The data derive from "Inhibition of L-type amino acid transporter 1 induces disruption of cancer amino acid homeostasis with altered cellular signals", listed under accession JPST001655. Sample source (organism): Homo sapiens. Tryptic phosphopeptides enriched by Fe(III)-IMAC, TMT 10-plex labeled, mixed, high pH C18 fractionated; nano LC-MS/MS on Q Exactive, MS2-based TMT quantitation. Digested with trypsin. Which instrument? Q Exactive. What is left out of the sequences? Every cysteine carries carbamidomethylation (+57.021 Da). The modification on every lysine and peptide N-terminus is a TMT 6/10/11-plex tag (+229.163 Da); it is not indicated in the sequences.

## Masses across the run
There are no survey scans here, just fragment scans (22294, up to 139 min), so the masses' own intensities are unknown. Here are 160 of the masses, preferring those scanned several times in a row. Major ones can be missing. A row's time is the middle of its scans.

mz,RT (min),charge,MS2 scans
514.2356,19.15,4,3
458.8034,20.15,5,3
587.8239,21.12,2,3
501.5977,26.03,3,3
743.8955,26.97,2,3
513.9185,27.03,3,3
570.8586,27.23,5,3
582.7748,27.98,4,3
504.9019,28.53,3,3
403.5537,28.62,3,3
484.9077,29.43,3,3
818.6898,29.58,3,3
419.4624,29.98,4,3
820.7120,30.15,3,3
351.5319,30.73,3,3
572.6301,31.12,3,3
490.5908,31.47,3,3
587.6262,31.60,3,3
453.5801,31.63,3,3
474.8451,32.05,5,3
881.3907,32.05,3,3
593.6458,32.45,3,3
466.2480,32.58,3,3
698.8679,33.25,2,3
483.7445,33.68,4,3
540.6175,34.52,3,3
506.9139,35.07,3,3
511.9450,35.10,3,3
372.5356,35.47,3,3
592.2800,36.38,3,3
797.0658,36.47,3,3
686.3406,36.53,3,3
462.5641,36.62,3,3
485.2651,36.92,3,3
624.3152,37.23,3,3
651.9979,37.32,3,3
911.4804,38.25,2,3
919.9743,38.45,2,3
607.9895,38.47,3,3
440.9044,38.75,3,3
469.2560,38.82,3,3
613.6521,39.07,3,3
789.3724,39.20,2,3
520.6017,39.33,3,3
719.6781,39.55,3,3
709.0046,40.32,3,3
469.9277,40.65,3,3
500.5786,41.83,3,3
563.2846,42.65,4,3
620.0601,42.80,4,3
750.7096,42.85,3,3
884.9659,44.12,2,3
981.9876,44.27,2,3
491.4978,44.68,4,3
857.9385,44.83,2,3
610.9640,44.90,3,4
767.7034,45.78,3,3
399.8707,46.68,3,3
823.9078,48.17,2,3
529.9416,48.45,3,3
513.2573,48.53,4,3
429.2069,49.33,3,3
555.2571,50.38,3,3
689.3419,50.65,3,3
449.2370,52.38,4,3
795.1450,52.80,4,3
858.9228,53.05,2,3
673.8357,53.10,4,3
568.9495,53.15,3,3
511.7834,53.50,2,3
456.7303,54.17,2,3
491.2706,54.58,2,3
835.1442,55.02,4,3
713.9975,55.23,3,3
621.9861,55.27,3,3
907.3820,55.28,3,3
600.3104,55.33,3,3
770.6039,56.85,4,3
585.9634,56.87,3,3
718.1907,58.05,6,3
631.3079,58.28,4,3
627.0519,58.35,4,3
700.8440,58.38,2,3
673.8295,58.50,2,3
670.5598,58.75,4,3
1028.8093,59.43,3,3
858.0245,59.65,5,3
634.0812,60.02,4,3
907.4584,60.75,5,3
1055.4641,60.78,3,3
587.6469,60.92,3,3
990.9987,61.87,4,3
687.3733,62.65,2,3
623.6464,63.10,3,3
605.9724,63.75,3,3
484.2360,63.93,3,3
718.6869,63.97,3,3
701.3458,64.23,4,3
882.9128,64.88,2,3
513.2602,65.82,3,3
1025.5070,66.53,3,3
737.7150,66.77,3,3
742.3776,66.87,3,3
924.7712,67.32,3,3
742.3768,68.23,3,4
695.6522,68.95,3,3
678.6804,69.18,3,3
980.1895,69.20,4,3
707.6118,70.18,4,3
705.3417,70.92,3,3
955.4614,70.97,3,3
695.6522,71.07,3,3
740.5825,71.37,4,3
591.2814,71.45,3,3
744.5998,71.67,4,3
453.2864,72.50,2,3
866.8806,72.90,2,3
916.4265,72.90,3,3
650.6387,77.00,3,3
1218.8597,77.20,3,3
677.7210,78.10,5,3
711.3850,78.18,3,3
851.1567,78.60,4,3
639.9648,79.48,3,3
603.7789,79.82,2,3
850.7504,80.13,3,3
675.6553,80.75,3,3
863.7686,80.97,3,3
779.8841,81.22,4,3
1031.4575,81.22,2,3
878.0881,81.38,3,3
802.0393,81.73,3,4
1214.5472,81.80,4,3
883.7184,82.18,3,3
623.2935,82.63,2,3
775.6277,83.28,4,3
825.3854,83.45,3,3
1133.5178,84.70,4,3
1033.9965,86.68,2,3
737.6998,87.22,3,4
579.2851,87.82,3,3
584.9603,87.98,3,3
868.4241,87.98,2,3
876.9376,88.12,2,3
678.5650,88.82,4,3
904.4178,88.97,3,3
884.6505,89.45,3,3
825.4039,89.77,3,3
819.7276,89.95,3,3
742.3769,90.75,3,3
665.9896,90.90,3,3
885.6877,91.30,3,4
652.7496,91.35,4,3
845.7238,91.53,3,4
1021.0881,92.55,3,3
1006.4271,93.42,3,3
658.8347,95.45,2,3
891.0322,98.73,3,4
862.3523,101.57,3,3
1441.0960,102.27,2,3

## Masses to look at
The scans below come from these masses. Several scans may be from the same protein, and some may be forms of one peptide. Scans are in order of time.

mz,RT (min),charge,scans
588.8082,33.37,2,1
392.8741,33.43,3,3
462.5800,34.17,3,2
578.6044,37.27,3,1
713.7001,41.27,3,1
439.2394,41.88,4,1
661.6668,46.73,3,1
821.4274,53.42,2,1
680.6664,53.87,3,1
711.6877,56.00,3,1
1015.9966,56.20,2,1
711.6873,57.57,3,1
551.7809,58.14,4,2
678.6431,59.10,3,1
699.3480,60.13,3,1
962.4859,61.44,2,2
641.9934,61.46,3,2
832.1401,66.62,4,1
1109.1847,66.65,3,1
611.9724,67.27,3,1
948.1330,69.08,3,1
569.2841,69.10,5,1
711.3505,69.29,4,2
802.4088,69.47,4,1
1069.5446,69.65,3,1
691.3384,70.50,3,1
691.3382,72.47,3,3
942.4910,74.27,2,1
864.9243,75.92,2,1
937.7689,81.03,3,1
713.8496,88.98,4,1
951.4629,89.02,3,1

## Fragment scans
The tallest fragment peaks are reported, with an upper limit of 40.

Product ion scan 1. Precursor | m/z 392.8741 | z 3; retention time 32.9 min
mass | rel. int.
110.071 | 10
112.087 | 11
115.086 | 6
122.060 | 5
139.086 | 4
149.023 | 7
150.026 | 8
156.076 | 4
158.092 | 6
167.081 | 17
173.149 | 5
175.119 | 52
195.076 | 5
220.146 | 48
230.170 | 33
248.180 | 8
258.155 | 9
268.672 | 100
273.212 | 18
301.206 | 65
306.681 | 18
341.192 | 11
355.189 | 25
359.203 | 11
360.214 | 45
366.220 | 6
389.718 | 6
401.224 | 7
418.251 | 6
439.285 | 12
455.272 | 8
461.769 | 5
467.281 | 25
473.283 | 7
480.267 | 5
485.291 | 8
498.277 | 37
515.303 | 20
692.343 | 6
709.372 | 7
Interpretation: APS[+79.9663]PPSRR
ID confidence: 0.99
From: G protein-regulated inducer of neurite outgrowth 1 (GPRIN1, Q7Z2K8)
Annotation: 301.206 (b1) | 175.119 (y1) | 360.214 (p-98^3+) | 498.277 (y4-17) | 230.170 (cleaved tag) | 467.281 (b3-98) | 515.303 (y4) | 273.212 (a1) | 306.681 (y5^2+) | 112.087 (R-17 immonium) | 341.192 (y6-98^2+) | 258.155 (y4^2+) | 401.224 (y3-17) | 389.718 (y7-98^2+) | 158.092 (y1-17) | 418.251 (y3)

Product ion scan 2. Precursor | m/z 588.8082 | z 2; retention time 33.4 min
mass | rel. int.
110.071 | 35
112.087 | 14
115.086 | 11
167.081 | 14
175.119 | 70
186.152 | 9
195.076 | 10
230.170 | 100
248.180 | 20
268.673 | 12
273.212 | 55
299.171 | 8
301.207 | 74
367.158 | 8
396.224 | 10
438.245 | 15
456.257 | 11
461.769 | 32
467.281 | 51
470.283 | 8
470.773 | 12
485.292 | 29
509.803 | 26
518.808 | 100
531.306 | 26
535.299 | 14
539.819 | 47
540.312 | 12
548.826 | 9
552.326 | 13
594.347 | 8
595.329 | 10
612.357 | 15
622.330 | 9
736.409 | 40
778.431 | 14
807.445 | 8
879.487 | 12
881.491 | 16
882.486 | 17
Interpretation: APS[+79.9663]PPSRR
ID confidence: 0.85
Other possibilities: APSPPS[+79.9663]RR [0.05]
From: G protein-regulated inducer of neurite outgrowth 1 (GPRIN1, Q7Z2K8)
Annotation (first sequence): 230.170 (cleaved tag) | 301.207 (b1) | 175.119 (y1) | 273.212 (a1) | 467.281 (b3-98) | 539.819 (p-98^2+) | 438.245 (int PPSR) | 612.357 (y5) | 112.087 (R-17 immonium) | 778.431 (y7-98) | 595.329 (y5-17) | 594.347 (y5-18)

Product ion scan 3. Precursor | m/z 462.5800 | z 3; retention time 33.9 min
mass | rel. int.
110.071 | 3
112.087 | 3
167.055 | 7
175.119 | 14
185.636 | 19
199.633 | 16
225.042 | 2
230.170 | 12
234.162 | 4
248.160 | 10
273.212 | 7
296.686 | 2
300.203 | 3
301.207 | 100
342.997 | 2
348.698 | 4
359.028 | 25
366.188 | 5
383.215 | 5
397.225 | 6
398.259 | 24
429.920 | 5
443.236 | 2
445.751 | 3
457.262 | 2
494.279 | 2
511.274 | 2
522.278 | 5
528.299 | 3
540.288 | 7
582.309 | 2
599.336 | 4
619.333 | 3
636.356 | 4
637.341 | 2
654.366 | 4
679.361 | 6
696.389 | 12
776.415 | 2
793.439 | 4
Interpretation: APPPPAAGS[+79.9663]RR
ID confidence: 0.99
From: Transmembrane protein 238 (TMEM238, C9JI98)
Annotation: 301.207 (b1) | 398.259 (b2) | 175.119 (y1) | 696.389 (y7-98) | 230.170 (cleaved tag) | 273.212 (a1) | 397.225 (y8-98^2+) | 429.920 (p-98^3+) | 599.336 (y6-98) | 348.698 (y7-98^2+) | 793.439 (y8-98) | 528.299 (y5-98) | 445.751 (y9-98^2+) | 112.087 (R-17 immonium) | 494.279 (y10-98^2+) | 457.262 (y4-98)

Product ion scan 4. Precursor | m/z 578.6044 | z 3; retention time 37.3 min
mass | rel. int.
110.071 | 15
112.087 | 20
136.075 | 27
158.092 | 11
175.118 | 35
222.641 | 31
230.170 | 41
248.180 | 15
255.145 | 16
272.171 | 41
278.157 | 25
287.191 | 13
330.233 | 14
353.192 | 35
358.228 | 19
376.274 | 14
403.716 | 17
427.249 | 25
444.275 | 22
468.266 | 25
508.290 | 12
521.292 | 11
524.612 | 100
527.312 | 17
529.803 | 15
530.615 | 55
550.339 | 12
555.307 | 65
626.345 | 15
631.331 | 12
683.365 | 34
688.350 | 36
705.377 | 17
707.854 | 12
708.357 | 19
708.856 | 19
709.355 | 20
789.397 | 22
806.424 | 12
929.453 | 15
Interpretation: GAS[+79.9663]QAGM[+15.9949]TGYGRPR
ID confidence: 0.99
From: Transgelin (TAGLN, Q01995)
Annotation: 555.307 (b4-98) | 230.170 (cleaved tag) | 272.171 (y2) | 688.350 (y6-17) | 353.192 (y6^2+) | 175.118 (y1) | 683.365 (b6-98) | 136.075 (Y immonium) | 468.266 (y4-17) | 427.249 (b3-98) | 789.397 (y7-17) | 112.087 (R-17 immonium) | 358.228 (b2) | 403.716 (y7^2+) | 705.377 (y6) | 255.145 (y2-17) | 626.345 (b5-98) | 330.233 (a2) | 287.191 (b1) | 631.331 (y5-17) | 806.424 (y7) | 158.092 (y1-17)

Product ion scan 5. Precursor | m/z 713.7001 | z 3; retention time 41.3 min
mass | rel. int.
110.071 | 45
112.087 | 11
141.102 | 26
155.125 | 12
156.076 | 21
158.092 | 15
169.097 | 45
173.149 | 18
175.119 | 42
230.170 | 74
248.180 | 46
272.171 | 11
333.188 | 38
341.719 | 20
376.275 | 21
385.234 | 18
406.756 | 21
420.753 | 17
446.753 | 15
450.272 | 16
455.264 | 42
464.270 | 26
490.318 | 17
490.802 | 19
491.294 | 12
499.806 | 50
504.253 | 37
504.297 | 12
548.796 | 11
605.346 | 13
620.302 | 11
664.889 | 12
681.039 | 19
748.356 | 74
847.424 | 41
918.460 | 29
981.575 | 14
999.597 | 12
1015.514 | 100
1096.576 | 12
Interpretation: RRAS[+79.9663]SASVPAVGASAEGTR
ID confidence: 0.90
Other possibilities: RRASS[+79.9663]ASVPAVGASAEGTR [0.10]
From: Pantothenate kinase 2, mitochondrial (PANK2, Q9BZ23)
Annotation (first sequence): 1015.514 (y11) | 748.356 (y8) | 230.170 (cleaved tag) | 169.097 (int PA) | 175.119 (y1) | 847.424 (y9) | 333.188 (y3) | 504.253 (b7-18^2+) | 918.460 (y10) | 464.270 (b7-98^2+) | 141.102 (int PA-28) | 341.719 (b4-98^2+) | 681.039 (p-98^3+) | 385.234 (b5-98^2+) | 420.753 (b6-98^2+) | 158.092 (y1-17) | 1096.576 (y12-18) | 112.087 (R-17 immonium) | 620.302 (y6)

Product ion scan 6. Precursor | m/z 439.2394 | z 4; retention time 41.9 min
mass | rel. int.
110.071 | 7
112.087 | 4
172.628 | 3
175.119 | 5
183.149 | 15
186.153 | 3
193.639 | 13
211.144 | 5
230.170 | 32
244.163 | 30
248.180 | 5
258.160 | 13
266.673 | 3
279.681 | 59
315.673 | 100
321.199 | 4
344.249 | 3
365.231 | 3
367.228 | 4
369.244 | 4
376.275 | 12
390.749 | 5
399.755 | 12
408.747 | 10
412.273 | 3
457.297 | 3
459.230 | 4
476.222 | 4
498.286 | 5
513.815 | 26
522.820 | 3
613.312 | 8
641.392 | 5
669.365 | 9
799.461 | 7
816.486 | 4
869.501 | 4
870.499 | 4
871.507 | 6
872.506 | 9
Interpretation: REDPISAGS[+79.9663]RK
ID confidence: 0.80
Other possibilities: REDPIS[+79.9663]AGSRK [0.15]
From: G protein-regulated inducer of neurite outgrowth 1 (GPRIN1, Q7Z2K8)
Annotation (first sequence): 315.673 (b3^2+) | 230.170 (cleaved tag) | 513.815 (y8-98^2+) | 183.149 (int PI-28) | 193.639 (b1^2+) | 258.160 (b2^2+) | 376.275 (y1) | 408.747 (y6-98^2+) | 613.312 (b3-17) | 211.144 (int PI) | 498.286 (b2-17) | 112.087 (R-17 immonium) | 816.486 (y6-98) | 365.231 (y5-98^2+)

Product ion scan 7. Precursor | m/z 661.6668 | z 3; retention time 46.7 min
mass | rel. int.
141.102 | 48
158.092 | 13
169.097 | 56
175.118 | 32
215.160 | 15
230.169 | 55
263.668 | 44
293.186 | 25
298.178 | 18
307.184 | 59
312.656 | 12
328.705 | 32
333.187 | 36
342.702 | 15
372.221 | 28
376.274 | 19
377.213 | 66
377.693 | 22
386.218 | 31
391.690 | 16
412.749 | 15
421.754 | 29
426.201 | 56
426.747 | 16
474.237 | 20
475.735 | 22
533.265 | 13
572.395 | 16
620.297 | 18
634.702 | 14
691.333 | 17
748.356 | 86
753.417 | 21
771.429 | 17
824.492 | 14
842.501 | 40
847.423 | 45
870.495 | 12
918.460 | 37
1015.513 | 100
Against scan 5, this peptide measures about 156.10 Da lighter. Recurring here: that scan's y1, y3, y6, y8, y9, y10 and y11.
Interpretation: RAS[+79.9663]SASVPAVGASAEGTR
ID confidence: 0.98
From: Pantothenate kinase 2, mitochondrial (PANK2, Q9BZ23)
Annotation: 1015.513 (y11) | 748.356 (y8) | 307.184 (b4-98^2+) | 426.201 (b6-18^2+) | 169.097 (int PA) | 230.169 (cleaved tag) | 141.102 (int PA-28) | 847.423 (y9) | 263.668 (b3-98^2+) | 918.460 (y10) | 333.187 (y3) | 175.118 (y1) | 386.218 (b6-98^2+) | 475.735 (b7-18^2+) | 620.297 (y6) | 771.429 (b6-98) | 691.333 (y7) | 391.690 (b5^2+) | 342.702 (b5-98^2+) | 158.092 (y1-17) | 533.265 (y5) | 312.656 (b3^2+) | 870.495 (b7-98)

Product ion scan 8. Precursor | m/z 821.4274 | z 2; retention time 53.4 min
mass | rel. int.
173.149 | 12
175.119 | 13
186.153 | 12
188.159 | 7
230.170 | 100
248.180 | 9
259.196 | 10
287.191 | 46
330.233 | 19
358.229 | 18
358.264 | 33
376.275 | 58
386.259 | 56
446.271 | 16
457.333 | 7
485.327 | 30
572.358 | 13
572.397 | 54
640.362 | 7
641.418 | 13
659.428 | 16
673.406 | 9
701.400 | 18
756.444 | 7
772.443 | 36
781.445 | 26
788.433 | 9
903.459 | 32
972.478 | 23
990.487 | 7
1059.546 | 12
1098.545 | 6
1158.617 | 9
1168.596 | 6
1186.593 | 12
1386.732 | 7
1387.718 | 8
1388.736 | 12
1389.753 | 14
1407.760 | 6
Interpretation: GVVSESDS[+79.9663]PVK
ID confidence: 0.99
From: DNA ligase 1 (LIG1, P18858)
Annotation: 230.170 (cleaved tag) | 376.275 (y1) | 386.259 (b2) | 572.397 (y3) | 287.191 (b1) | 772.443 (p-98^2+) | 358.264 (a2) | 903.459 (b7) | 485.327 (b3) | 972.478 (b8-98) | 701.400 (b5) | 641.418 (y4-98) | 572.358 (b4) | 1059.546 (y8-98) | 259.196 (a1) | 1158.617 (y9-98) | 788.433 (b6) | 673.406 (a5) | 457.333 (a3) | 756.444 (y5-98) | 1168.596 (b10-98)

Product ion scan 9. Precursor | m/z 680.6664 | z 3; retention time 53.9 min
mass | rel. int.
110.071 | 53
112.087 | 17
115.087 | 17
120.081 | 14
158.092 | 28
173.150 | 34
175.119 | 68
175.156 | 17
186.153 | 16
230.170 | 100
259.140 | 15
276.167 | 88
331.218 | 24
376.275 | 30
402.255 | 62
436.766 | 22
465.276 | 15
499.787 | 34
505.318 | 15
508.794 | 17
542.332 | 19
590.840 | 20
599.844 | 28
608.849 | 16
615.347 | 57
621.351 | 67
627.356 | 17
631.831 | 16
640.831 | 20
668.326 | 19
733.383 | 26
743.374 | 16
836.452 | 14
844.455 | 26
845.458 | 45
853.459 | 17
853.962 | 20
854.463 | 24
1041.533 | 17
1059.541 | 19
Interpretation: TKDS[+79.9663]GS[+79.9663]ISLQETR
ID confidence: 0.65
Other possibilities: TKDS[+79.9663]GSIS[+79.9663]LQETR [0.35]
From: STE20-like serine/threonine-protein kinase (SLK, Q9H2G2)
Annotation (first sequence): 230.170 (cleaved tag) | 276.167 (y2) | 175.119 (y1) | 402.255 (b3^2+) | 158.092 (y1-17) | 733.383 (y6) | 331.218 (b1) | 436.766 (b4-98^2+) | 112.087 (R-17 immonium) | 465.276 (b5-98^2+) | 259.140 (y2-17)

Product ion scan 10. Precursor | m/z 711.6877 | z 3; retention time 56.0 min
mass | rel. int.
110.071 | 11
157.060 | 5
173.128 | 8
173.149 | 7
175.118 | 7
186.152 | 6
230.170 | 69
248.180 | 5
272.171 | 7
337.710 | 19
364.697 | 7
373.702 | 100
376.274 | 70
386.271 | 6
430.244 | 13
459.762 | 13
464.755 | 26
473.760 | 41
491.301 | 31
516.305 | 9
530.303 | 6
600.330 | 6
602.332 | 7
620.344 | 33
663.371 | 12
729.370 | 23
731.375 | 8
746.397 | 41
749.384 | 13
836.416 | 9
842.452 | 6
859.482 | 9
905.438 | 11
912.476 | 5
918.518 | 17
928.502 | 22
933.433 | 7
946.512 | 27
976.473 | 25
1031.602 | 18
Interpretation: RASSDLSIAS[+79.9663]SEEDK
ID confidence: 0.98
From: STE20-like serine/threonine-protein kinase (SLK, Q9H2G2)
Annotation: 373.702 (b5^2+) | 376.274 (y1) | 230.170 (cleaved tag) | 746.397 (b5) | 473.760 (b7^2+) | 620.344 (y3) | 491.301 (y2) | 946.512 (b7) | 464.755 (b7-18^2+) | 976.473 (y7-98) | 729.370 (b5-17) | 928.502 (b7-18) | 918.518 (a7) | 749.384 (y4) | 430.244 (b6^2+) | 905.438 (y6-98) | 836.416 (y5) | 859.482 (b6) | 731.375 (y4-18) | 364.697 (b5-18^2+) | 602.332 (y3-18) | 530.303 (b8^2+) | 600.330 (b10-98^2+) | 842.452 (b6-17) | 386.271 (b1)

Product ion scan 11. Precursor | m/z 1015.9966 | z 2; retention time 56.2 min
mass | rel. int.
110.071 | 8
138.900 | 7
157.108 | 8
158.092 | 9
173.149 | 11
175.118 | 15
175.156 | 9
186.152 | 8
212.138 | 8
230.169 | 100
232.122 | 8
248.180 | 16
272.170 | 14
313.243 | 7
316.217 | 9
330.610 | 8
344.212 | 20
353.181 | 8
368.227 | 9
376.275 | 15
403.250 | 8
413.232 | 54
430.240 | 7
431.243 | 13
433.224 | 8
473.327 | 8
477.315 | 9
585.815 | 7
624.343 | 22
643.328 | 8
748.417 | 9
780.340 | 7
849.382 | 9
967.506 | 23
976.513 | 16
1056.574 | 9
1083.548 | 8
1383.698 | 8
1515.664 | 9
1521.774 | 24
Interpretation: NSPNNIS[+79.9663]GISNPPGTPR
ID confidence: 0.55
Other possibilities: NSPNNISGIS[+79.9663]NPPGTPR [0.25]; NS[+79.9663]PNNISGISNPPGTPR [0.10]
From: Single-stranded DNA-binding protein 3 (SSBP3, Q9BWW4)
Annotation (first sequence): 230.169 (cleaved tag) | 413.232 (b2-18) | 624.343 (y6) | 344.212 (b1) | 175.118 (y1) | 272.170 (y2) | 431.243 (b2) | 316.217 (a1) | 158.092 (y1-17) | 353.181 (int PPGT) | 157.108 (y1-18) | 403.250 (a2) | 430.240 (y4)

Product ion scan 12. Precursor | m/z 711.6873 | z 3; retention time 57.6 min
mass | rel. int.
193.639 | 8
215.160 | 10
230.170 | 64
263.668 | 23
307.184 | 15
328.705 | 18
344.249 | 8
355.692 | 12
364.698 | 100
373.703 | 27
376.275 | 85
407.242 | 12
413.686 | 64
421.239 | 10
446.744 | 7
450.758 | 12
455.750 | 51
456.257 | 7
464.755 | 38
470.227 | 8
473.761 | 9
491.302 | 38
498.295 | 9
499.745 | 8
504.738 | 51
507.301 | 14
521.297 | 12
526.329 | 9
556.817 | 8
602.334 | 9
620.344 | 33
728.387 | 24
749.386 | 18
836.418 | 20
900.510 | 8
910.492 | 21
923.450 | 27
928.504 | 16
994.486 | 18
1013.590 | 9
The same precursor as scan 10, but 2 min later. A modification may sit on another residue here, which would move the fragments between the two sites. Recurring here: that scan's y1, y2, y3, y4 and y5.
Interpretation: RAS[+79.9663]SDLSIASSEEDK
ID confidence: 0.90
Other possibilities: RASS[+79.9663]DLSIASSEEDK [0.10]
From: STE20-like serine/threonine-protein kinase (SLK, Q9H2G2)
Annotation (first sequence): 364.698 (b5-98^2+) | 376.275 (y1) | 413.686 (b5^2+) | 230.170 (cleaved tag) | 504.738 (b7-18^2+) | 464.755 (b7-98^2+) | 491.302 (y2) | 620.344 (y3) | 923.450 (y6) | 728.387 (b5-98) | 263.668 (b3-98^2+) | 836.418 (y5) | 749.386 (y4) | 994.486 (y7) | 928.504 (b7-98) | 307.184 (b4-98^2+) | 521.297 (b8-98^2+) | 421.239 (b6-98^2+) | 602.334 (y3-18) | 526.329 (b3-98) | 556.817 (b9-98^2+) | 193.639 (b1^2+) | 470.227 (b6^2+)

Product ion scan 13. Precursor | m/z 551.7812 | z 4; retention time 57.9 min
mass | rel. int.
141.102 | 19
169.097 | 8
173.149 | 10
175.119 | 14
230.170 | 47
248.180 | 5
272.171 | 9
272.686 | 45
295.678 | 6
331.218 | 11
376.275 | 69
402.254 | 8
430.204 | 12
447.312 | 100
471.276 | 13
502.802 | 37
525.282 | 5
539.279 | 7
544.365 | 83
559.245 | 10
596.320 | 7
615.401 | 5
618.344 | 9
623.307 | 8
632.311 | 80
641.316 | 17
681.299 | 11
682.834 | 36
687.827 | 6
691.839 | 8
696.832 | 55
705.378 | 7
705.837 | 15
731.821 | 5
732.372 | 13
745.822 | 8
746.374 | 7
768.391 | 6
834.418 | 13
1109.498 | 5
Interpretation: TAS[+79.9663]FSESRADEVAPAK
ID confidence: 0.85
Other possibilities: TASFS[+79.9663]ESRADEVAPAK [0.10]
From: ATP-citrate synthase (ACLY, P53396)
Annotation (first sequence): 447.312 (y2) | 544.365 (y3) | 632.311 (b10-98^2+) | 376.275 (y1) | 696.832 (b11-98^2+) | 230.170 (cleaved tag) | 272.686 (y3^2+) | 141.102 (int AP-28) | 471.276 (b3-98) | 834.418 (b6-98) | 430.204 (int SRAD) | 681.299 (b10^2+) | 331.218 (b1) | 618.344 (b4-98) | 745.822 (b11^2+) | 402.254 (b2) | 169.097 (int AP) | 705.378 (b5-98) | 539.279 (b8-98^2+) | 615.401 (y4)

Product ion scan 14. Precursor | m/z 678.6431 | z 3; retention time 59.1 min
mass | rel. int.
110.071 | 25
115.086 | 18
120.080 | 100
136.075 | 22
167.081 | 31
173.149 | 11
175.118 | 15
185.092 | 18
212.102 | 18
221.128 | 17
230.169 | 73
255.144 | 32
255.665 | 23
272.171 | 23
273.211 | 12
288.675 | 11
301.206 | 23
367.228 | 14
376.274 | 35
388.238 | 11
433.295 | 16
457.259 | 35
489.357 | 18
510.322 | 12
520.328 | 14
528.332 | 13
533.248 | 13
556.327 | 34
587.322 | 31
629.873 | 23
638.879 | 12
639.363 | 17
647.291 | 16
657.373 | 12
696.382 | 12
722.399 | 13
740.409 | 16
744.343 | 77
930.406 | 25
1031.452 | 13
Interpretation: ASS[+79.9663]VTTFTGEPNTCPR
ID confidence: 0.75
Other possibilities: ASSVT[+79.9663]TFTGEPNTCPR [0.20]
From: Cysteine-rich protein 2 (CRIP2, P52943)
Annotation (first sequence): 120.080 (F immonium) | 744.343 (y6) | 230.169 (cleaved tag) | 457.259 (b3-98) | 556.327 (b4-98) | 255.144 (y2-17) | 930.406 (y8) | 301.206 (b1) | 272.171 (y2) | 212.102 (int PN) | 647.291 (y5) | 175.118 (y1) | 1031.452 (y9) | 533.248 (y4) | 657.373 (b5-98) | 273.211 (a1) | 388.238 (b2)

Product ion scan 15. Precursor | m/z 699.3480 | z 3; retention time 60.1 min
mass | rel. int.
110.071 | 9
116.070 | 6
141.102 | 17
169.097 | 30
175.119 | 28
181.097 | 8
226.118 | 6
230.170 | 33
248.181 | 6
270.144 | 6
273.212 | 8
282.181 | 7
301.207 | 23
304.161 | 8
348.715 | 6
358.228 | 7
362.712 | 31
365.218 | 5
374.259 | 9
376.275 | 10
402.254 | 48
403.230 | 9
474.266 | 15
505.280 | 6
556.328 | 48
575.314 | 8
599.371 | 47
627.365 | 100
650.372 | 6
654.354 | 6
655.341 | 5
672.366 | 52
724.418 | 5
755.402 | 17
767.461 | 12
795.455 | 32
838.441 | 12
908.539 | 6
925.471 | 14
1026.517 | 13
Interpretation: ATPGAPALTSM[+15.9949]T[+79.9663]PTAVER
ID confidence: 0.85
Other possibilities: ATPGAPALTS[+79.9663]M[+15.9949]TPTAVER [0.10]; ATPGAPALT[+79.9663]SM[+15.9949]TPTAVER [0.05]
From: Protein HIRA (HIRA, P54198)
Annotation (first sequence): 627.365 (b5) | 672.366 (y6) | 556.328 (b4) | 402.254 (b2) | 599.371 (a5) | 230.170 (cleaved tag) | 795.455 (b7) | 169.097 (int AP) | 175.119 (y1) | 301.207 (b1) | 141.102 (int AP-28) | 755.402 (y7-98) | 474.266 (y4) | 767.461 (a7) | 374.259 (a2) | 403.230 (y3) | 304.161 (y2) | 575.314 (y5) | 273.212 (a1) | 282.181 (int PAL) | 226.118 (int PGA) | 270.144 (int PTA) | 908.539 (b8) | 654.354 (y6-18) | 724.418 (b6) | 655.341 (y6-17)

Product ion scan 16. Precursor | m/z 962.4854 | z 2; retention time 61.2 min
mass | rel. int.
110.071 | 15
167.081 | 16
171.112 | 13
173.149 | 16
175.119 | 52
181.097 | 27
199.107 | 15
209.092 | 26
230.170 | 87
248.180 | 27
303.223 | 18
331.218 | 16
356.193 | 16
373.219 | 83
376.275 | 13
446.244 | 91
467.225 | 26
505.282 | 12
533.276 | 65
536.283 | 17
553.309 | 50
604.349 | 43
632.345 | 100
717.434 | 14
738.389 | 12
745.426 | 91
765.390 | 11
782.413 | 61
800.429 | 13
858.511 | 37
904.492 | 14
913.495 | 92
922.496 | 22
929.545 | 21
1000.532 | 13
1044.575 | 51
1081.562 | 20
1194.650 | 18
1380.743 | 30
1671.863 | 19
Interpretation: TDSVIIADQTPT[+79.9663]PTR
ID confidence: 0.90
Other possibilities: TDSVIIADQT[+79.9663]PTPTR [0.10]
From: Cyclic AMP-dependent transcription factor ATF-7 (ATF7, P17544)
Annotation (first sequence): 632.345 (b4) | 913.495 (p-98^2+) | 745.426 (b5) | 446.244 (b2) | 230.170 (cleaved tag) | 373.219 (y3) | 533.276 (b3) | 782.413 (y7-98) | 175.119 (y1) | 1044.575 (b8) | 553.309 (y5-98) | 604.349 (a4) | 858.511 (b6) | 1380.743 (y13-98) | 181.097 (int TP-18) | 929.545 (b7) | 1081.562 (y10-98) | 1194.650 (y11-98) | 303.223 (a1) | 331.218 (b1) | 356.193 (y3-17) | 199.107 (int TP) | 717.434 (a5) | 171.112 (int TP-28) | 505.282 (a3)

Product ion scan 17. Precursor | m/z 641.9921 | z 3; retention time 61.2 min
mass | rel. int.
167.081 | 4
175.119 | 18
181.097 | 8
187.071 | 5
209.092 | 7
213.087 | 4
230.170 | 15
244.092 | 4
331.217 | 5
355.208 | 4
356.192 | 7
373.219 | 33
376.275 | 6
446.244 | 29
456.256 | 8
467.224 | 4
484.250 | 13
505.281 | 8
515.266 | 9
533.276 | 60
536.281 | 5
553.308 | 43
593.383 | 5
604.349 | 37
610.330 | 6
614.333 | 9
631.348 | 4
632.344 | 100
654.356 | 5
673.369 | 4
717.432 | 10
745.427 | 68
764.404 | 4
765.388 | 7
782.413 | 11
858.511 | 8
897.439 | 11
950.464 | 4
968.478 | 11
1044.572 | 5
Same neutral mass as scan 16, at another charge and at about the same time. Shared peaks include that scan's b2, b3, b4, b5, b6, b8, y1 and y3.
Interpretation: TDSVIIADQTPT[+79.9663]PTR
ID confidence: 0.95
From: Cyclic AMP-dependent transcription factor ATF-7 (ATF7, P17544)
Annotation: 632.344 (b4) | 745.427 (b5) | 533.276 (b3) | 553.308 (y5-98) | 604.349 (a4) | 373.219 (y3) | 446.244 (b2) | 175.119 (y1) | 230.170 (cleaved tag) | 968.478 (y9-98) | 782.413 (y7-98) | 897.439 (y8-98) | 717.432 (a5) | 515.266 (b3-18) | 614.333 (b4-18) | 858.511 (b6) | 456.256 (y4-98) | 505.281 (a3) | 356.192 (y3-17) | 1044.572 (b8) | 331.217 (b1) | 654.356 (y6-98) | 187.071 (int AD) | 355.208 (y3-18) | 244.092 (int DQ)

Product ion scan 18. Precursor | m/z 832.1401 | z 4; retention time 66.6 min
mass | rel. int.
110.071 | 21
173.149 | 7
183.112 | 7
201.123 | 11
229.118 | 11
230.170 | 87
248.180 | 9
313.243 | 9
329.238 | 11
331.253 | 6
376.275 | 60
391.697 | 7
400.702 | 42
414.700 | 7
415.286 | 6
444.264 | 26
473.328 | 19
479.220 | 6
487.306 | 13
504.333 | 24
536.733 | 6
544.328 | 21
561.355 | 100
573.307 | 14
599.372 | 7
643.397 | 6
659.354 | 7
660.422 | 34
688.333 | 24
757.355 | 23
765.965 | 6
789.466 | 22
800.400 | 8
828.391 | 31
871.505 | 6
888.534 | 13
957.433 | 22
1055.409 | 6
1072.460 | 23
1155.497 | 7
Interpretation: VDEDS[+79.9663]AEDTQS[+79.9663]NDGKEVVEVGQK
ID confidence: 0.75
Other possibilities: VDEDS[+79.9663]AEDT[+79.9663]QSNDGKEVVEVGQK [0.25]
From: STE20-like serine/threonine-protein kinase (SLK, Q9H2G2)
Annotation (first sequence): 561.355 (y3) | 230.170 (cleaved tag) | 376.275 (y1) | 660.422 (y4) | 828.391 (b6-98) | 444.264 (b2) | 504.333 (y2) | 688.333 (b4) | 1072.460 (b8-98) | 757.355 (b5-98) | 957.433 (b7-98) | 789.466 (y5) | 544.328 (y3-17) | 573.307 (b3) | 888.534 (y6) | 487.306 (y2-17) | 329.238 (b1) | 201.123 (int EV-28) | 229.118 (int EV) | 659.354 (int DGKE) | 643.397 (y4-17) | 871.505 (y6-17) | 1055.409 (b7) | 765.965 (y10^2+) | 415.286 (int GK)

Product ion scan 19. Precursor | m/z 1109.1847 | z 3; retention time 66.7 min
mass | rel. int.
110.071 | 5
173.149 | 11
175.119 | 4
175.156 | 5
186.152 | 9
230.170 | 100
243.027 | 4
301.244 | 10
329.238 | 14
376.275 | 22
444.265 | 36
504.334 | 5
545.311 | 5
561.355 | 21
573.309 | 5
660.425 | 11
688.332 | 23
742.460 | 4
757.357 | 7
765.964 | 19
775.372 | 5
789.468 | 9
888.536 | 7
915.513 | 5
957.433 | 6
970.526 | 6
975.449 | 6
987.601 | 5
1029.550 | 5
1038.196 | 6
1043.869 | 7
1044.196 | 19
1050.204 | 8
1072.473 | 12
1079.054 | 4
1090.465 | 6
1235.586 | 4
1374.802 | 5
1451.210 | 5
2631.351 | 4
Interpretation: VDEDSAEDT[+79.9663]QS[+79.9663]NDGKEVVEVGQK
ID confidence: 0.75
Other possibilities: VDEDS[+79.9663]AEDTQS[+79.9663]NDGKEVVEVGQK [0.15]; VDEDS[+79.9663]AEDT[+79.9663]QSNDGKEVVEVGQK [0.10]
From: STE20-like serine/threonine-protein kinase (SLK, Q9H2G2)
Annotation (first sequence): 230.170 (cleaved tag) | 444.265 (b2) | 688.332 (b4) | 376.275 (y1) | 561.355 (y3) | 765.964 (y10^2+) | 329.238 (b1) | 1072.473 (b8-18) | 660.425 (y4) | 301.244 (a1) | 789.468 (y5) | 888.536 (y6) | 757.357 (b5-18) | 957.433 (b7-18) | 1090.465 (b8) | 975.449 (b7) | 573.309 (b3) | 504.334 (y2) | 775.372 (b5) | 987.601 (y7) | 545.311 (a3)

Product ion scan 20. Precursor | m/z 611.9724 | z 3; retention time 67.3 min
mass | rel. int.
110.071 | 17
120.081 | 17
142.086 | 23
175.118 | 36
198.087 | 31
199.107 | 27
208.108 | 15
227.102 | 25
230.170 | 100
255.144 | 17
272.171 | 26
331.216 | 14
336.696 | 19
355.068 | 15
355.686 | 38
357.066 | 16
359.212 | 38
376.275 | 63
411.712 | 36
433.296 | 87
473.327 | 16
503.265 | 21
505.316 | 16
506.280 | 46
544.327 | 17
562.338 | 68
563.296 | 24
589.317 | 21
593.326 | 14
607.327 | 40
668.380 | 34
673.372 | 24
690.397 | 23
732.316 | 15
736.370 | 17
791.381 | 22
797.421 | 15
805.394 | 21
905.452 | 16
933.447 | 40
Interpretation: EFTES[+79.9663]QLQEGK
ID confidence: 0.99
From: Transgelin (TAGLN, Q01995)
Annotation: 230.170 (cleaved tag) | 433.296 (y2) | 562.338 (y3) | 376.275 (y1) | 506.280 (b2) | 607.327 (b3) | 933.447 (b6-98) | 359.212 (b1) | 673.372 (y4-17) | 690.397 (y4) | 805.394 (b5-98) | 589.317 (b3-18) | 336.696 (y4-18^2+) | 736.370 (b4) | 120.081 (F immonium) | 544.327 (y3-18) | 331.216 (a1)

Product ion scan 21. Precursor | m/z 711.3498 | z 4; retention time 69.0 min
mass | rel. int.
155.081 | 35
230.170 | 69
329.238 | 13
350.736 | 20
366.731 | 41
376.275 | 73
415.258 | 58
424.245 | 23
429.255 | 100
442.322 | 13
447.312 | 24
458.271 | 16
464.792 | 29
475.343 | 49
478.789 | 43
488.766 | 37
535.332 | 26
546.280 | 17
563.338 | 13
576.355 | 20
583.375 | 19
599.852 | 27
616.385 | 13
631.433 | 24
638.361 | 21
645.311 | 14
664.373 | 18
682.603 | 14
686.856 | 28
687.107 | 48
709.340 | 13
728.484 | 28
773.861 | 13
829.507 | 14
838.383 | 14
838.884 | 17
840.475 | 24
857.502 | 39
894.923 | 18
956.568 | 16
Interpretation: RTIQEVLEEQS[+79.9663]EDEDREAK
ID confidence: 0.99
From: DNA ligase 1 (LIG1, P18858)
Annotation: 429.255 (b5^2+) | 376.275 (y1) | 230.170 (cleaved tag) | 687.107 (p-98^4+ iso1) | 478.789 (b6^2+) | 366.731 (y4^2+) | 857.502 (b5) | 488.766 (y6^2+) | 686.856 (p-98^4+) | 599.852 (b8^2+) | 535.332 (b7^2+) | 447.312 (y2) | 840.475 (b5-17) | 424.245 (y5^2+) | 576.355 (y3) | 583.375 (b3-17) | 664.373 (b9^2+) | 894.923 (y13-98^2+) | 838.884 (y12-98^2+ iso1) | 546.280 (y7^2+) | 956.568 (b6) | 645.311 (y9-98^2+) | 838.383 (y12-98^2+) | 829.507 (a5) | 773.861 (y11-98^2+) | 709.340 (y10-98^2+)

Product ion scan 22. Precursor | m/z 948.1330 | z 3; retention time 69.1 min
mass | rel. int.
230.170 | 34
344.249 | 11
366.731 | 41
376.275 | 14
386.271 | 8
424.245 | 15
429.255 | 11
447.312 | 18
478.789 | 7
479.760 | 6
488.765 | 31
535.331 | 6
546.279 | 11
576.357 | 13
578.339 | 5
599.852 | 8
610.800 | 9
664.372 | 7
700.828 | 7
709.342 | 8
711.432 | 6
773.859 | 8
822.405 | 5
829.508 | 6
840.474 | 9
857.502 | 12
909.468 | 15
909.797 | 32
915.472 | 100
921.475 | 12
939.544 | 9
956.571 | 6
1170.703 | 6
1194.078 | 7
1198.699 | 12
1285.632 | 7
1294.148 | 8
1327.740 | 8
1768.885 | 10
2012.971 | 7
The same neutral mass as scan 21, at another charge and at about the same time. Recurring here: that scan's b9^2+, y1, y2, y3, y4^2+, y5^2+, y6^2+ and y7^2+.
Interpretation: RTIQEVLEEQS[+79.9663]EDEDREAK
ID confidence: 0.99
From: DNA ligase 1 (LIG1, P18858)
Annotation: 915.472 (p-98^3+) | 366.731 (y4^2+) | 230.170 (cleaved tag) | 488.765 (y6^2+) | 447.312 (y2) | 424.245 (y5^2+) | 376.275 (y1) | 576.357 (y3) | 1198.699 (b8) | 857.502 (b5) | 429.255 (b5^2+) | 546.279 (y7^2+) | 1768.885 (b13-98) | 610.800 (y8^2+) | 840.474 (b5-17) | 939.544 (b6-17) | 599.852 (b8^2+) | 709.342 (y10-98^2+) | 773.859 (y11-98^2+) | 1327.740 (b9) | 386.271 (b1) | 2012.971 (b15-98) | 478.789 (b6^2+) | 664.372 (b9^2+) | 535.331 (b7^2+) | 711.432 (b4-17) | 479.760 (y6-18^2+) | 1170.703 (a8) | 829.508 (a5) | 956.571 (b6)

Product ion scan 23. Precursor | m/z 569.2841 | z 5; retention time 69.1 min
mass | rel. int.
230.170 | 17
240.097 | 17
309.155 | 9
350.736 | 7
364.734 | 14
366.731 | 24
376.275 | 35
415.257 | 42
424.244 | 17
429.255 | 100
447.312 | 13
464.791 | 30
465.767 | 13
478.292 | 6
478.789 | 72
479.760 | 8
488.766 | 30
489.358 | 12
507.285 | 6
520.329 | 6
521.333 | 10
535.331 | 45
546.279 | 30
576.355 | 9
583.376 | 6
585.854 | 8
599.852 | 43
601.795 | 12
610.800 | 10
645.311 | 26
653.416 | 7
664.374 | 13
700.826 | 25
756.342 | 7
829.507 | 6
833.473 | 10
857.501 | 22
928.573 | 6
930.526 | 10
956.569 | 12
Same neutral mass as scan 22, in a different charge state and at about the same time. Recurring here: scan 22's y1, y2, y3, y4^2+, y5^2+, y6^2+, y7^2+ and y8^2+.
Interpretation: RTIQEVLEEQS[+79.9663]EDEDREAK
ID confidence: 0.99
From: DNA ligase 1 (LIG1, P18858)
Annotation: 429.255 (b5^2+) | 478.789 (b6^2+) | 535.331 (b7^2+) | 599.852 (b8^2+) | 376.275 (y1) | 546.279 (y7^2+) | 488.766 (y6^2+) | 645.311 (y9-98^2+) | 366.731 (y4^2+) | 857.501 (b5) | 424.244 (y5^2+) | 230.170 (cleaved tag) | 364.734 (b4^2+) | 447.312 (y2) | 664.374 (b9^2+) | 956.569 (b6) | 601.795 (y8-18^2+) | 610.800 (y8^2+) | 576.355 (y3) | 479.760 (y6-18^2+) | 756.342 (b16^3+) | 829.507 (a5) | 583.376 (b3-17) | 928.573 (a6)

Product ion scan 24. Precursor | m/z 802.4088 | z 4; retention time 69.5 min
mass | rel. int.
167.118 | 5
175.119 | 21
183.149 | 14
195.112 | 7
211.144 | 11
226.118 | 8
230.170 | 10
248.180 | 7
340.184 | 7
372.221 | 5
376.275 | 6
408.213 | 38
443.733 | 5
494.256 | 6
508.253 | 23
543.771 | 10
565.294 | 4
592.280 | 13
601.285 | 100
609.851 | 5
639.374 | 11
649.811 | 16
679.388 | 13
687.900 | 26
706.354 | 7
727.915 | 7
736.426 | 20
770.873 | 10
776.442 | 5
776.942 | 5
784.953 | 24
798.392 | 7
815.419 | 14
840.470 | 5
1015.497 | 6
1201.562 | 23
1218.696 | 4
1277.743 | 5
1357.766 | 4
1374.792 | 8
Interpretation: REGAGDAEADPLEPPPPQQQLGLS[+79.9663]LRR
ID confidence: 0.90
From: Death-inducer obliterator 1 (DIDO1, Q9BTC0)
Annotation: 601.285 (b10^2+) | 408.213 (b6^2+) | 687.900 (y12-98^2+) | 784.953 (y14-98^2+) | 1201.562 (b10) | 508.253 (b8^2+) | 175.119 (y1) | 736.426 (y13-98^2+) | 649.811 (b11^2+) | 183.149 (int PL-28) | 815.419 (b6) | 592.280 (b10-18^2+) | 211.144 (int PL) | 639.374 (y11-98^2+) | 770.873 (b13^2+) | 230.170 (cleaved tag) | 543.771 (b9^2+) | 226.118 (int PQ) | 1374.792 (y12-98) | 798.392 (b6-17) | 706.354 (b12^2+) | 195.112 (int PP) | 340.184 (int PLE) | 1015.497 (b8) | 1277.743 (y11-98) | 167.118 (int PP-28) | 443.733 (b7^2+)

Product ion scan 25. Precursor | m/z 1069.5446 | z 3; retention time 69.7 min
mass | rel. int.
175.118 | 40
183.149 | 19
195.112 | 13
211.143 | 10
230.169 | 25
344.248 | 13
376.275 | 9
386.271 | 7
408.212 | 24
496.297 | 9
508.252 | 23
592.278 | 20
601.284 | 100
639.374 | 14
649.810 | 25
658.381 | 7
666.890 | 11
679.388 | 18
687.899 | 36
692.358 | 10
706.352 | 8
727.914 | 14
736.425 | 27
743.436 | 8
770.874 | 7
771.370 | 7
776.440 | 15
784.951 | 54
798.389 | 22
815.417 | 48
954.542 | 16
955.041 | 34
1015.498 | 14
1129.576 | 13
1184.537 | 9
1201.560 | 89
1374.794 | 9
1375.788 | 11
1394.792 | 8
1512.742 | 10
The same neutral mass as scan 24, in a different charge state and at about the same time. Recurring here: that scan's b8, b8^2+, b10, b10^2+, b11^2+, b12^2+, b13^2+ and y1.
Interpretation: REGAGDAEADPLEPPPPQQQLGLS[+79.9663]LRR
ID confidence: 0.90
From: Death-inducer obliterator 1 (DIDO1, Q9BTC0)
Annotation: 601.284 (b10^2+) | 1201.560 (b10) | 784.951 (y14-98^2+) | 815.417 (b6) | 175.118 (y1) | 687.899 (y12-98^2+) | 955.041 (y17-98^2+ iso1) | 736.425 (y13-98^2+) | 230.169 (cleaved tag) | 649.810 (b11^2+) | 408.212 (b6^2+) | 508.252 (b8^2+) | 798.389 (b6-17) | 592.278 (b10-18^2+) | 183.149 (int PL-28) | 954.542 (y17-98^2+) | 639.374 (y11-98^2+) | 1015.498 (b8) | 195.112 (int PP) | 1375.788 (y12-98 iso1) | 211.143 (int PL) | 1184.537 (b10-17) | 1374.794 (y12-98) | 706.352 (b12^2+) | 771.370 (b13^2+ iso1) | 386.271 (b1) | 770.874 (b13^2+)

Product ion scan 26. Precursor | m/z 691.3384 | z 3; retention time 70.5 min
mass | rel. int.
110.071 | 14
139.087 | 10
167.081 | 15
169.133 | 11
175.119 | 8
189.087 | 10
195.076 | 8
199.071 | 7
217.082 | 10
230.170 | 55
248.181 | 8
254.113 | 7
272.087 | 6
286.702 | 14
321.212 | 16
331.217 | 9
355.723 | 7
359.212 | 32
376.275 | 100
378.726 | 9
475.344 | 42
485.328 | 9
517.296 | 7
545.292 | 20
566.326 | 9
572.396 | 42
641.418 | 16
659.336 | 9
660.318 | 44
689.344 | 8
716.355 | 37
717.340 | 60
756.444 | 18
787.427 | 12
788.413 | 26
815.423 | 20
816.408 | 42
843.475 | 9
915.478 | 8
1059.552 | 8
Interpretation: EWN[+0.9840]GVVSES[+79.9663]DSPVK
ID confidence: 0.50
Other possibilities: EWNGVVSESDS[+79.9663]PVK selected as M+1 [0.40]
From: DNA ligase 1 (LIG1, P18858)
Annotation (first sequence): 376.275 (y1) | 717.340 (b4) | 230.170 (cleaved tag) | 660.318 (b3) | 475.344 (y2) | 816.408 (b5) | 572.396 (y3) | 359.212 (b1) | 788.413 (a5) | 545.292 (b2) | 756.444 (y5-18) | 641.418 (y4-18) | 321.212 (y4-18^2+) | 286.702 (y3^2+) | 217.082 (int SE) | 189.087 (int SE-28) | 378.726 (y5-18^2+) | 843.475 (y6-98) | 331.217 (a1) | 1059.552 (y8-98) | 689.344 (a4) | 915.478 (b6) | 199.071 (int SE-18) | 517.296 (a2)

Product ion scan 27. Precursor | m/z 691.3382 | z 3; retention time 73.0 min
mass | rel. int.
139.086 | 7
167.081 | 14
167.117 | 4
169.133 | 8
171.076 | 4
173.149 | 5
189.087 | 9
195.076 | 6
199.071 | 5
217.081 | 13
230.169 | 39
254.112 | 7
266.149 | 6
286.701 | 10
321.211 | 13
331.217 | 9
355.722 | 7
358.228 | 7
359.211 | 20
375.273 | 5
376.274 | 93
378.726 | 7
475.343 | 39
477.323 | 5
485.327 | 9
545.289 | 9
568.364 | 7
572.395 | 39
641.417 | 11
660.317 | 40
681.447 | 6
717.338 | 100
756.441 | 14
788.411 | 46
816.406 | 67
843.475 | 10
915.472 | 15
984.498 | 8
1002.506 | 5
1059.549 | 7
Relative to scan 8, this peptide measures about 430.15 Da heavier. The peaks in common include that scan's y1 and y3. Shifted by that mass: scan 8's b1 to 717.338 (b4 here), b2 to 816.406 (b5 here), b3 to 915.472 (b6 here).
Interpretation: EWN[+0.9840]GVVS[+79.9663]ESDSPVK
ID confidence: 0.65
Other possibilities: other [0.35]
From: DNA ligase 1 (LIG1, P18858), if the peptide is right
Annotation: 717.338 (b4) | 376.274 (y1) | 816.406 (b5) | 788.411 (a5) | 660.317 (b3) | 475.343 (y2) | 230.169 (cleaved tag) | 572.395 (y3) | 359.211 (b1) | 915.472 (b6) | 756.441 (y5-18) | 217.081 (int ES) | 321.211 (y4-18^2+) | 641.417 (y4-18) | 843.475 (y6-18) | 286.701 (y3^2+) | 189.087 (int ES-28) | 331.217 (a1) | 545.289 (b2) | 984.498 (b7-98) | 378.726 (y5-18^2+) | 1059.549 (y8-98) | 199.071 (int ES-18)

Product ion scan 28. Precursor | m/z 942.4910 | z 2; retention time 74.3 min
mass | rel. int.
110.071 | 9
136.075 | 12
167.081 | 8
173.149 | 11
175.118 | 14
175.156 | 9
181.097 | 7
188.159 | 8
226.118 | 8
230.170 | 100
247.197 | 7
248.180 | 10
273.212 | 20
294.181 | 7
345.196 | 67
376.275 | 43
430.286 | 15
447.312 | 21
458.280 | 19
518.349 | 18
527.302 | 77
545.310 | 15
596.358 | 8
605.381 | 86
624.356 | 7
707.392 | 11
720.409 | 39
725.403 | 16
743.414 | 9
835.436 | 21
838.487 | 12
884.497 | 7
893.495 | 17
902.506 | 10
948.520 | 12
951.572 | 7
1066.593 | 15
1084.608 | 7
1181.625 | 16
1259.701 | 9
Interpretation: DLSPT[+79.9663]LIDNSAAK selected as M+1
ID confidence: 0.50
Other possibilities: DLS[+79.9663]PTLIDNSAAK selected as M+1 [0.20]; DLSPTLIDN[+0.9840]S[+79.9663]AAK [0.15]; DLSPTLIDNS[+79.9663]AAK selected as M+1 [0.05]
From: CTTNBP2 N-terminal-like protein (CTTNBP2NL, Q9P2B4)
Annotation (first sequence): 230.170 (cleaved tag) | 605.381 (y4) | 527.302 (b3-18) | 345.196 (b1) | 376.275 (y1) | 447.312 (y2) | 458.280 (b2) | 518.349 (y3) | 725.403 (b5-98) | 545.310 (b3) | 430.286 (a2) | 1066.593 (b8-98) | 838.487 (b6-98) | 951.572 (b7-98) | 624.356 (b4-18)

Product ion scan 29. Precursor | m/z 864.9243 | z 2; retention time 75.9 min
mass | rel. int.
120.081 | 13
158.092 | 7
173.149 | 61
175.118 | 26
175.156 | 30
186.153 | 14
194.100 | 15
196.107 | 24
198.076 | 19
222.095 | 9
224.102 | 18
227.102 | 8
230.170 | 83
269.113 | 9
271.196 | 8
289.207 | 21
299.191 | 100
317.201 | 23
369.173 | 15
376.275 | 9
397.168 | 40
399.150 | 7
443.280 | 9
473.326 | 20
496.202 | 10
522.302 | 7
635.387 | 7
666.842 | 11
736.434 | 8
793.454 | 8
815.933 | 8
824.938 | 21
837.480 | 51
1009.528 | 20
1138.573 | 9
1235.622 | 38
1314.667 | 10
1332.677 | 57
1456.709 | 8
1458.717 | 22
Interpretation: S[+79.9663]PPEGDTTLFLSR
ID confidence: 0.99
From: Death-inducer obliterator 1 (DIDO1, Q9BTC0)
Annotation: 230.170 (cleaved tag) | 1332.677 (y12) | 837.480 (y7) | 397.168 (b1) | 1235.622 (y11) | 175.118 (y1) | 1009.528 (y9) | 369.173 (a1) | 120.081 (F immonium) | 666.842 (y12^2+) | 496.202 (int PPEGD) | 1314.667 (y12-18) | 1138.573 (y10) | 736.434 (y6) | 815.933 (p-98^2+) | 522.302 (y4) | 399.150 (int PEGD) | 158.092 (y1-17) | 635.387 (y5)

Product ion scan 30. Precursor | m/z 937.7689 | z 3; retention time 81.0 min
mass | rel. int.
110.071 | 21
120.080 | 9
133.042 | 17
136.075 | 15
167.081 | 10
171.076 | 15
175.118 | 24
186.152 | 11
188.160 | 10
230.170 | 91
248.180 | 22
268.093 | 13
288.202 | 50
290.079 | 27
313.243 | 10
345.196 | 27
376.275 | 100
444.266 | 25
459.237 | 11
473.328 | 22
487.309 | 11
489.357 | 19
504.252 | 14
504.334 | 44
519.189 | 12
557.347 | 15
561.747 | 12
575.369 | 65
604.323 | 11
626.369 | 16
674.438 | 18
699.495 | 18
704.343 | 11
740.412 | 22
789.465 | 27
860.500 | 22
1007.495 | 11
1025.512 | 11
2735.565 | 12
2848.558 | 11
Interpretation: DVIS[+79.9663]NTS[+79.9663]DVIGTCEAADVAQK
ID confidence: 0.45
Other possibilities: DVIS[+79.9663]NT[+79.9663]SDVIGTCEAADVAQK [0.25]; DVIS[+79.9663]NTSDVIGT[+79.9663]CEAADVAQK [0.15]; DVISNT[+79.9663]S[+79.9663]DVIGTCEAADVAQK [0.05]
From: STE20-like serine/threonine-protein kinase (SLK, Q9H2G2)
Annotation (first sequence): 376.275 (y1) | 230.170 (cleaved tag) | 575.369 (y3) | 504.334 (y2) | 789.465 (y5) | 290.079 (int CE) | 345.196 (b1) | 444.266 (b2) | 740.412 (b5-98) | 860.500 (y6) | 674.438 (y4) | 133.042 (C(cam) immonium) | 626.369 (b4-98) | 557.347 (b3) | 487.309 (y2-17)

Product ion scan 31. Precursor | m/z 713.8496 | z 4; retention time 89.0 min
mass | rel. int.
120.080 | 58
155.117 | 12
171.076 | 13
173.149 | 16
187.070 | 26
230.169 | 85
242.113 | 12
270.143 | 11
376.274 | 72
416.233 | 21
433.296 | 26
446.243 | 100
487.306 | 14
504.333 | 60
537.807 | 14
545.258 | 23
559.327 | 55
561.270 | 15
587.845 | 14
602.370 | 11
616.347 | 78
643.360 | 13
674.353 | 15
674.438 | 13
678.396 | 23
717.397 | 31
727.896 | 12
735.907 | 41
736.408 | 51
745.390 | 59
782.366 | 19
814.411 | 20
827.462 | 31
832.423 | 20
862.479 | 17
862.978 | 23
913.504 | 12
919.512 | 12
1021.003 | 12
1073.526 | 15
Interpretation: TDLGESTAS[+79.9663]LDS[+79.9663]IVRDEGIQK
ID confidence: 0.70
Other possibilities: TDLGEST[+79.9663]ASLDS[+79.9663]IVRDEGIQK [0.25]
From: Cadherin EGF LAG seven-pass G-type receptor 1 (CELSR1, Q9NYQ6)
Annotation (first sequence): 446.243 (b2) | 230.169 (cleaved tag) | 616.347 (b4) | 376.274 (y1) | 504.333 (y2) | 745.390 (b5) | 559.327 (b3) | 736.408 (y11-98^2+ iso1) | 735.907 (y11-98^2+) | 717.397 (a5) | 187.070 (int GE) | 678.396 (y10-98^2+) | 832.423 (b6) | 814.411 (b6-18) | 1073.526 (b9-98) | 537.807 (y7^2+) | 487.306 (y2-17) | 674.438 (y4)

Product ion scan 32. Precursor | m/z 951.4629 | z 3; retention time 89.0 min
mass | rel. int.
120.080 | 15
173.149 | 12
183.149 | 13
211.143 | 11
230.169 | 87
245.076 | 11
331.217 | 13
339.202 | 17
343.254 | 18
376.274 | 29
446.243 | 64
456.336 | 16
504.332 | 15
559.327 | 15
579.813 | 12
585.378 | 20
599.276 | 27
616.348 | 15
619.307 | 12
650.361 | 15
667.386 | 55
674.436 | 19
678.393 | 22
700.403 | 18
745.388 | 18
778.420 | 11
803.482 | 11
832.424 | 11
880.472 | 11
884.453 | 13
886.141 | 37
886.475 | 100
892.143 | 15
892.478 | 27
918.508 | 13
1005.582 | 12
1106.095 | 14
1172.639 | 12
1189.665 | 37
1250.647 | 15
Interpretation: TDLGEST[+79.9663]ASLDS[+79.9663]IVRDEGIQK
ID confidence: 0.60
Other possibilities: TDLGESTAS[+79.9663]LDS[+79.9663]IVRDEGIQK [0.30]; TDLGEST[+79.9663]AS[+79.9663]LDSIVRDEGIQK [0.05]
From: Cadherin EGF LAG seven-pass G-type receptor 1 (CELSR1, Q9NYQ6)
Annotation (first sequence): 230.169 (cleaved tag) | 446.243 (b2) | 376.274 (y1) | 678.393 (y10-98^2+) | 674.436 (y4) | 745.388 (b5) | 559.327 (b3) | 504.332 (y2) | 616.348 (b4) | 918.508 (y6) | 331.217 (b1) | 832.424 (b6) | 803.482 (y5)

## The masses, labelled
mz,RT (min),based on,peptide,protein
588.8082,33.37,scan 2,APS[+79.9663]PPSRR (site uncertain),GPRIN1
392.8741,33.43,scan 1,APS[+79.9663]PPSRR,GPRIN1
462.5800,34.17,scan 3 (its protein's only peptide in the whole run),APPPPAAGS[+79.9663]RR,TMEM238 (rests on one peptide)
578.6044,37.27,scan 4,GAS[+79.9663]QAGM[+15.9949]TGYGRPR,TAGLN
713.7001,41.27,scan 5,RRAS[+79.9663]SASVPAVGASAEGTR (site uncertain),PANK2
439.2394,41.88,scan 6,REDPISAGS[+79.9663]RK (site uncertain),GPRIN1
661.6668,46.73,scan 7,RAS[+79.9663]SASVPAVGASAEGTR,PANK2
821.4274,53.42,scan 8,GVVSESDS[+79.9663]PVK,LIG1
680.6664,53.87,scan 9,TKDS[+79.9663]GS[+79.9663]ISLQETR (site uncertain),SLK
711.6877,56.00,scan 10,RASSDLSIAS[+79.9663]SEEDK,SLK
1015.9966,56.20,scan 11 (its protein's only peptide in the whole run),NSPNNIS[+79.9663]GISNPPGTPR (site uncertain),SSBP3 (rests on one peptide)
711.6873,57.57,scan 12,RAS[+79.9663]SDLSIASSEEDK (site uncertain),SLK
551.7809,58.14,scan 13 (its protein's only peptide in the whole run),TAS[+79.9663]FSESRADEVAPAK (site uncertain),ACLY (rests on one peptide)
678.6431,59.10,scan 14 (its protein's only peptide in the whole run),ASS[+79.9663]VTTFTGEPNTCPR (site uncertain),CRIP2 (rests on one peptide)
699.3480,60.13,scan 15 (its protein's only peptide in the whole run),ATPGAPALTSM[+15.9949]T[+79.9663]PTAVER (site uncertain),HIRA (rests on one peptide)
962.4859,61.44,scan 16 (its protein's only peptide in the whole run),TDSVIIADQTPT[+79.9663]PTR (site uncertain),ATF7 (rests on one peptide)
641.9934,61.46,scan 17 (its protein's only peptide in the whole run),TDSVIIADQTPT[+79.9663]PTR,ATF7 (rests on one peptide)
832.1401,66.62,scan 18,VDEDS[+79.9663]AEDTQS[+79.9663]NDGKEVVEVGQK (site uncertain),SLK
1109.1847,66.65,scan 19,VDEDSAEDT[+79.9663]QS[+79.9663]NDGKEVVEVGQK (site uncertain),SLK
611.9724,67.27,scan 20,EFTES[+79.9663]QLQEGK,TAGLN
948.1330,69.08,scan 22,RTIQEVLEEQS[+79.9663]EDEDREAK,LIG1
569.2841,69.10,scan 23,RTIQEVLEEQS[+79.9663]EDEDREAK,LIG1
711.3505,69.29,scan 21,RTIQEVLEEQS[+79.9663]EDEDREAK,LIG1
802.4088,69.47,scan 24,REGAGDAEADPLEPPPPQQQLGLS[+79.9663]LRR,DIDO1
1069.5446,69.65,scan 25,REGAGDAEADPLEPPPPQQQLGLS[+79.9663]LRR,DIDO1
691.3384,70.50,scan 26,EWN[+0.9840]GVVSES[+79.9663]DSPVK (modification uncertain),LIG1
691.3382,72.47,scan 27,EWN[+0.9840]GVVS[+79.9663]ESDSPVK (uncertain),"LIG1, if the peptide is right"
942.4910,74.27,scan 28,DLSPT[+79.9663]LIDNSAAK selected as M+1 (modification uncertain),CTTNBP2NL
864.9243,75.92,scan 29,S[+79.9663]PPEGDTTLFLSR,DIDO1
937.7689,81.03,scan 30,DVIS[+79.9663]NTS[+79.9663]DVIGTCEAADVAQK (site uncertain),SLK
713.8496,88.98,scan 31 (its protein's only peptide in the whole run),TDLGESTAS[+79.9663]LDS[+79.9663]IVRDEGIQK (site uncertain),CELSR1 (rests on one peptide)
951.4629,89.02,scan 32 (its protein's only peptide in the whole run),TDLGEST[+79.9663]ASLDS[+79.9663]IVRDEGIQK (site uncertain),CELSR1 (rests on one peptide)

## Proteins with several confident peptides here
- Scans 1, 2 and 6: 2 peptides of G protein-regulated inducer of neurite outgrowth 1 (GPRIN1, Q7Z2K8). These scans cover residues 463-473 and 848-855 of its 1008 residues.
- Scans 4 and 20: 2 peptides of Transgelin (TAGLN, Q01995). These scans cover residues 162-172 and 184-197 of its 201 residues.
- Scans 5 and 7: 2 peptides of Pantothenate kinase 2, mitochondrial (PANK2, Q9BZ23). These scans cover residues 165-183 of its 570 residues.
- Scans 8, 21, 22, 23 and 26: 3 peptides of DNA ligase 1 (LIG1, P18858). These scans cover residues 41-54 and 131-149 of its 919 residues. Scan 27 may belong here too.
- Scans 9, 10, 12, 18, 19 and 30: 4 peptides of STE20-like serine/threonine-protein kinase (SLK, Q9H2G2). These scans cover residues 338-352, 540-583 and 774-786 of its 1235 residues.
- Scans 24, 25 and 29: 2 peptides of Death-inducer obliterator 1 (DIDO1, Q9BTC0). These scans cover residues 37-63 and 1040-1052 of its 2240 residues.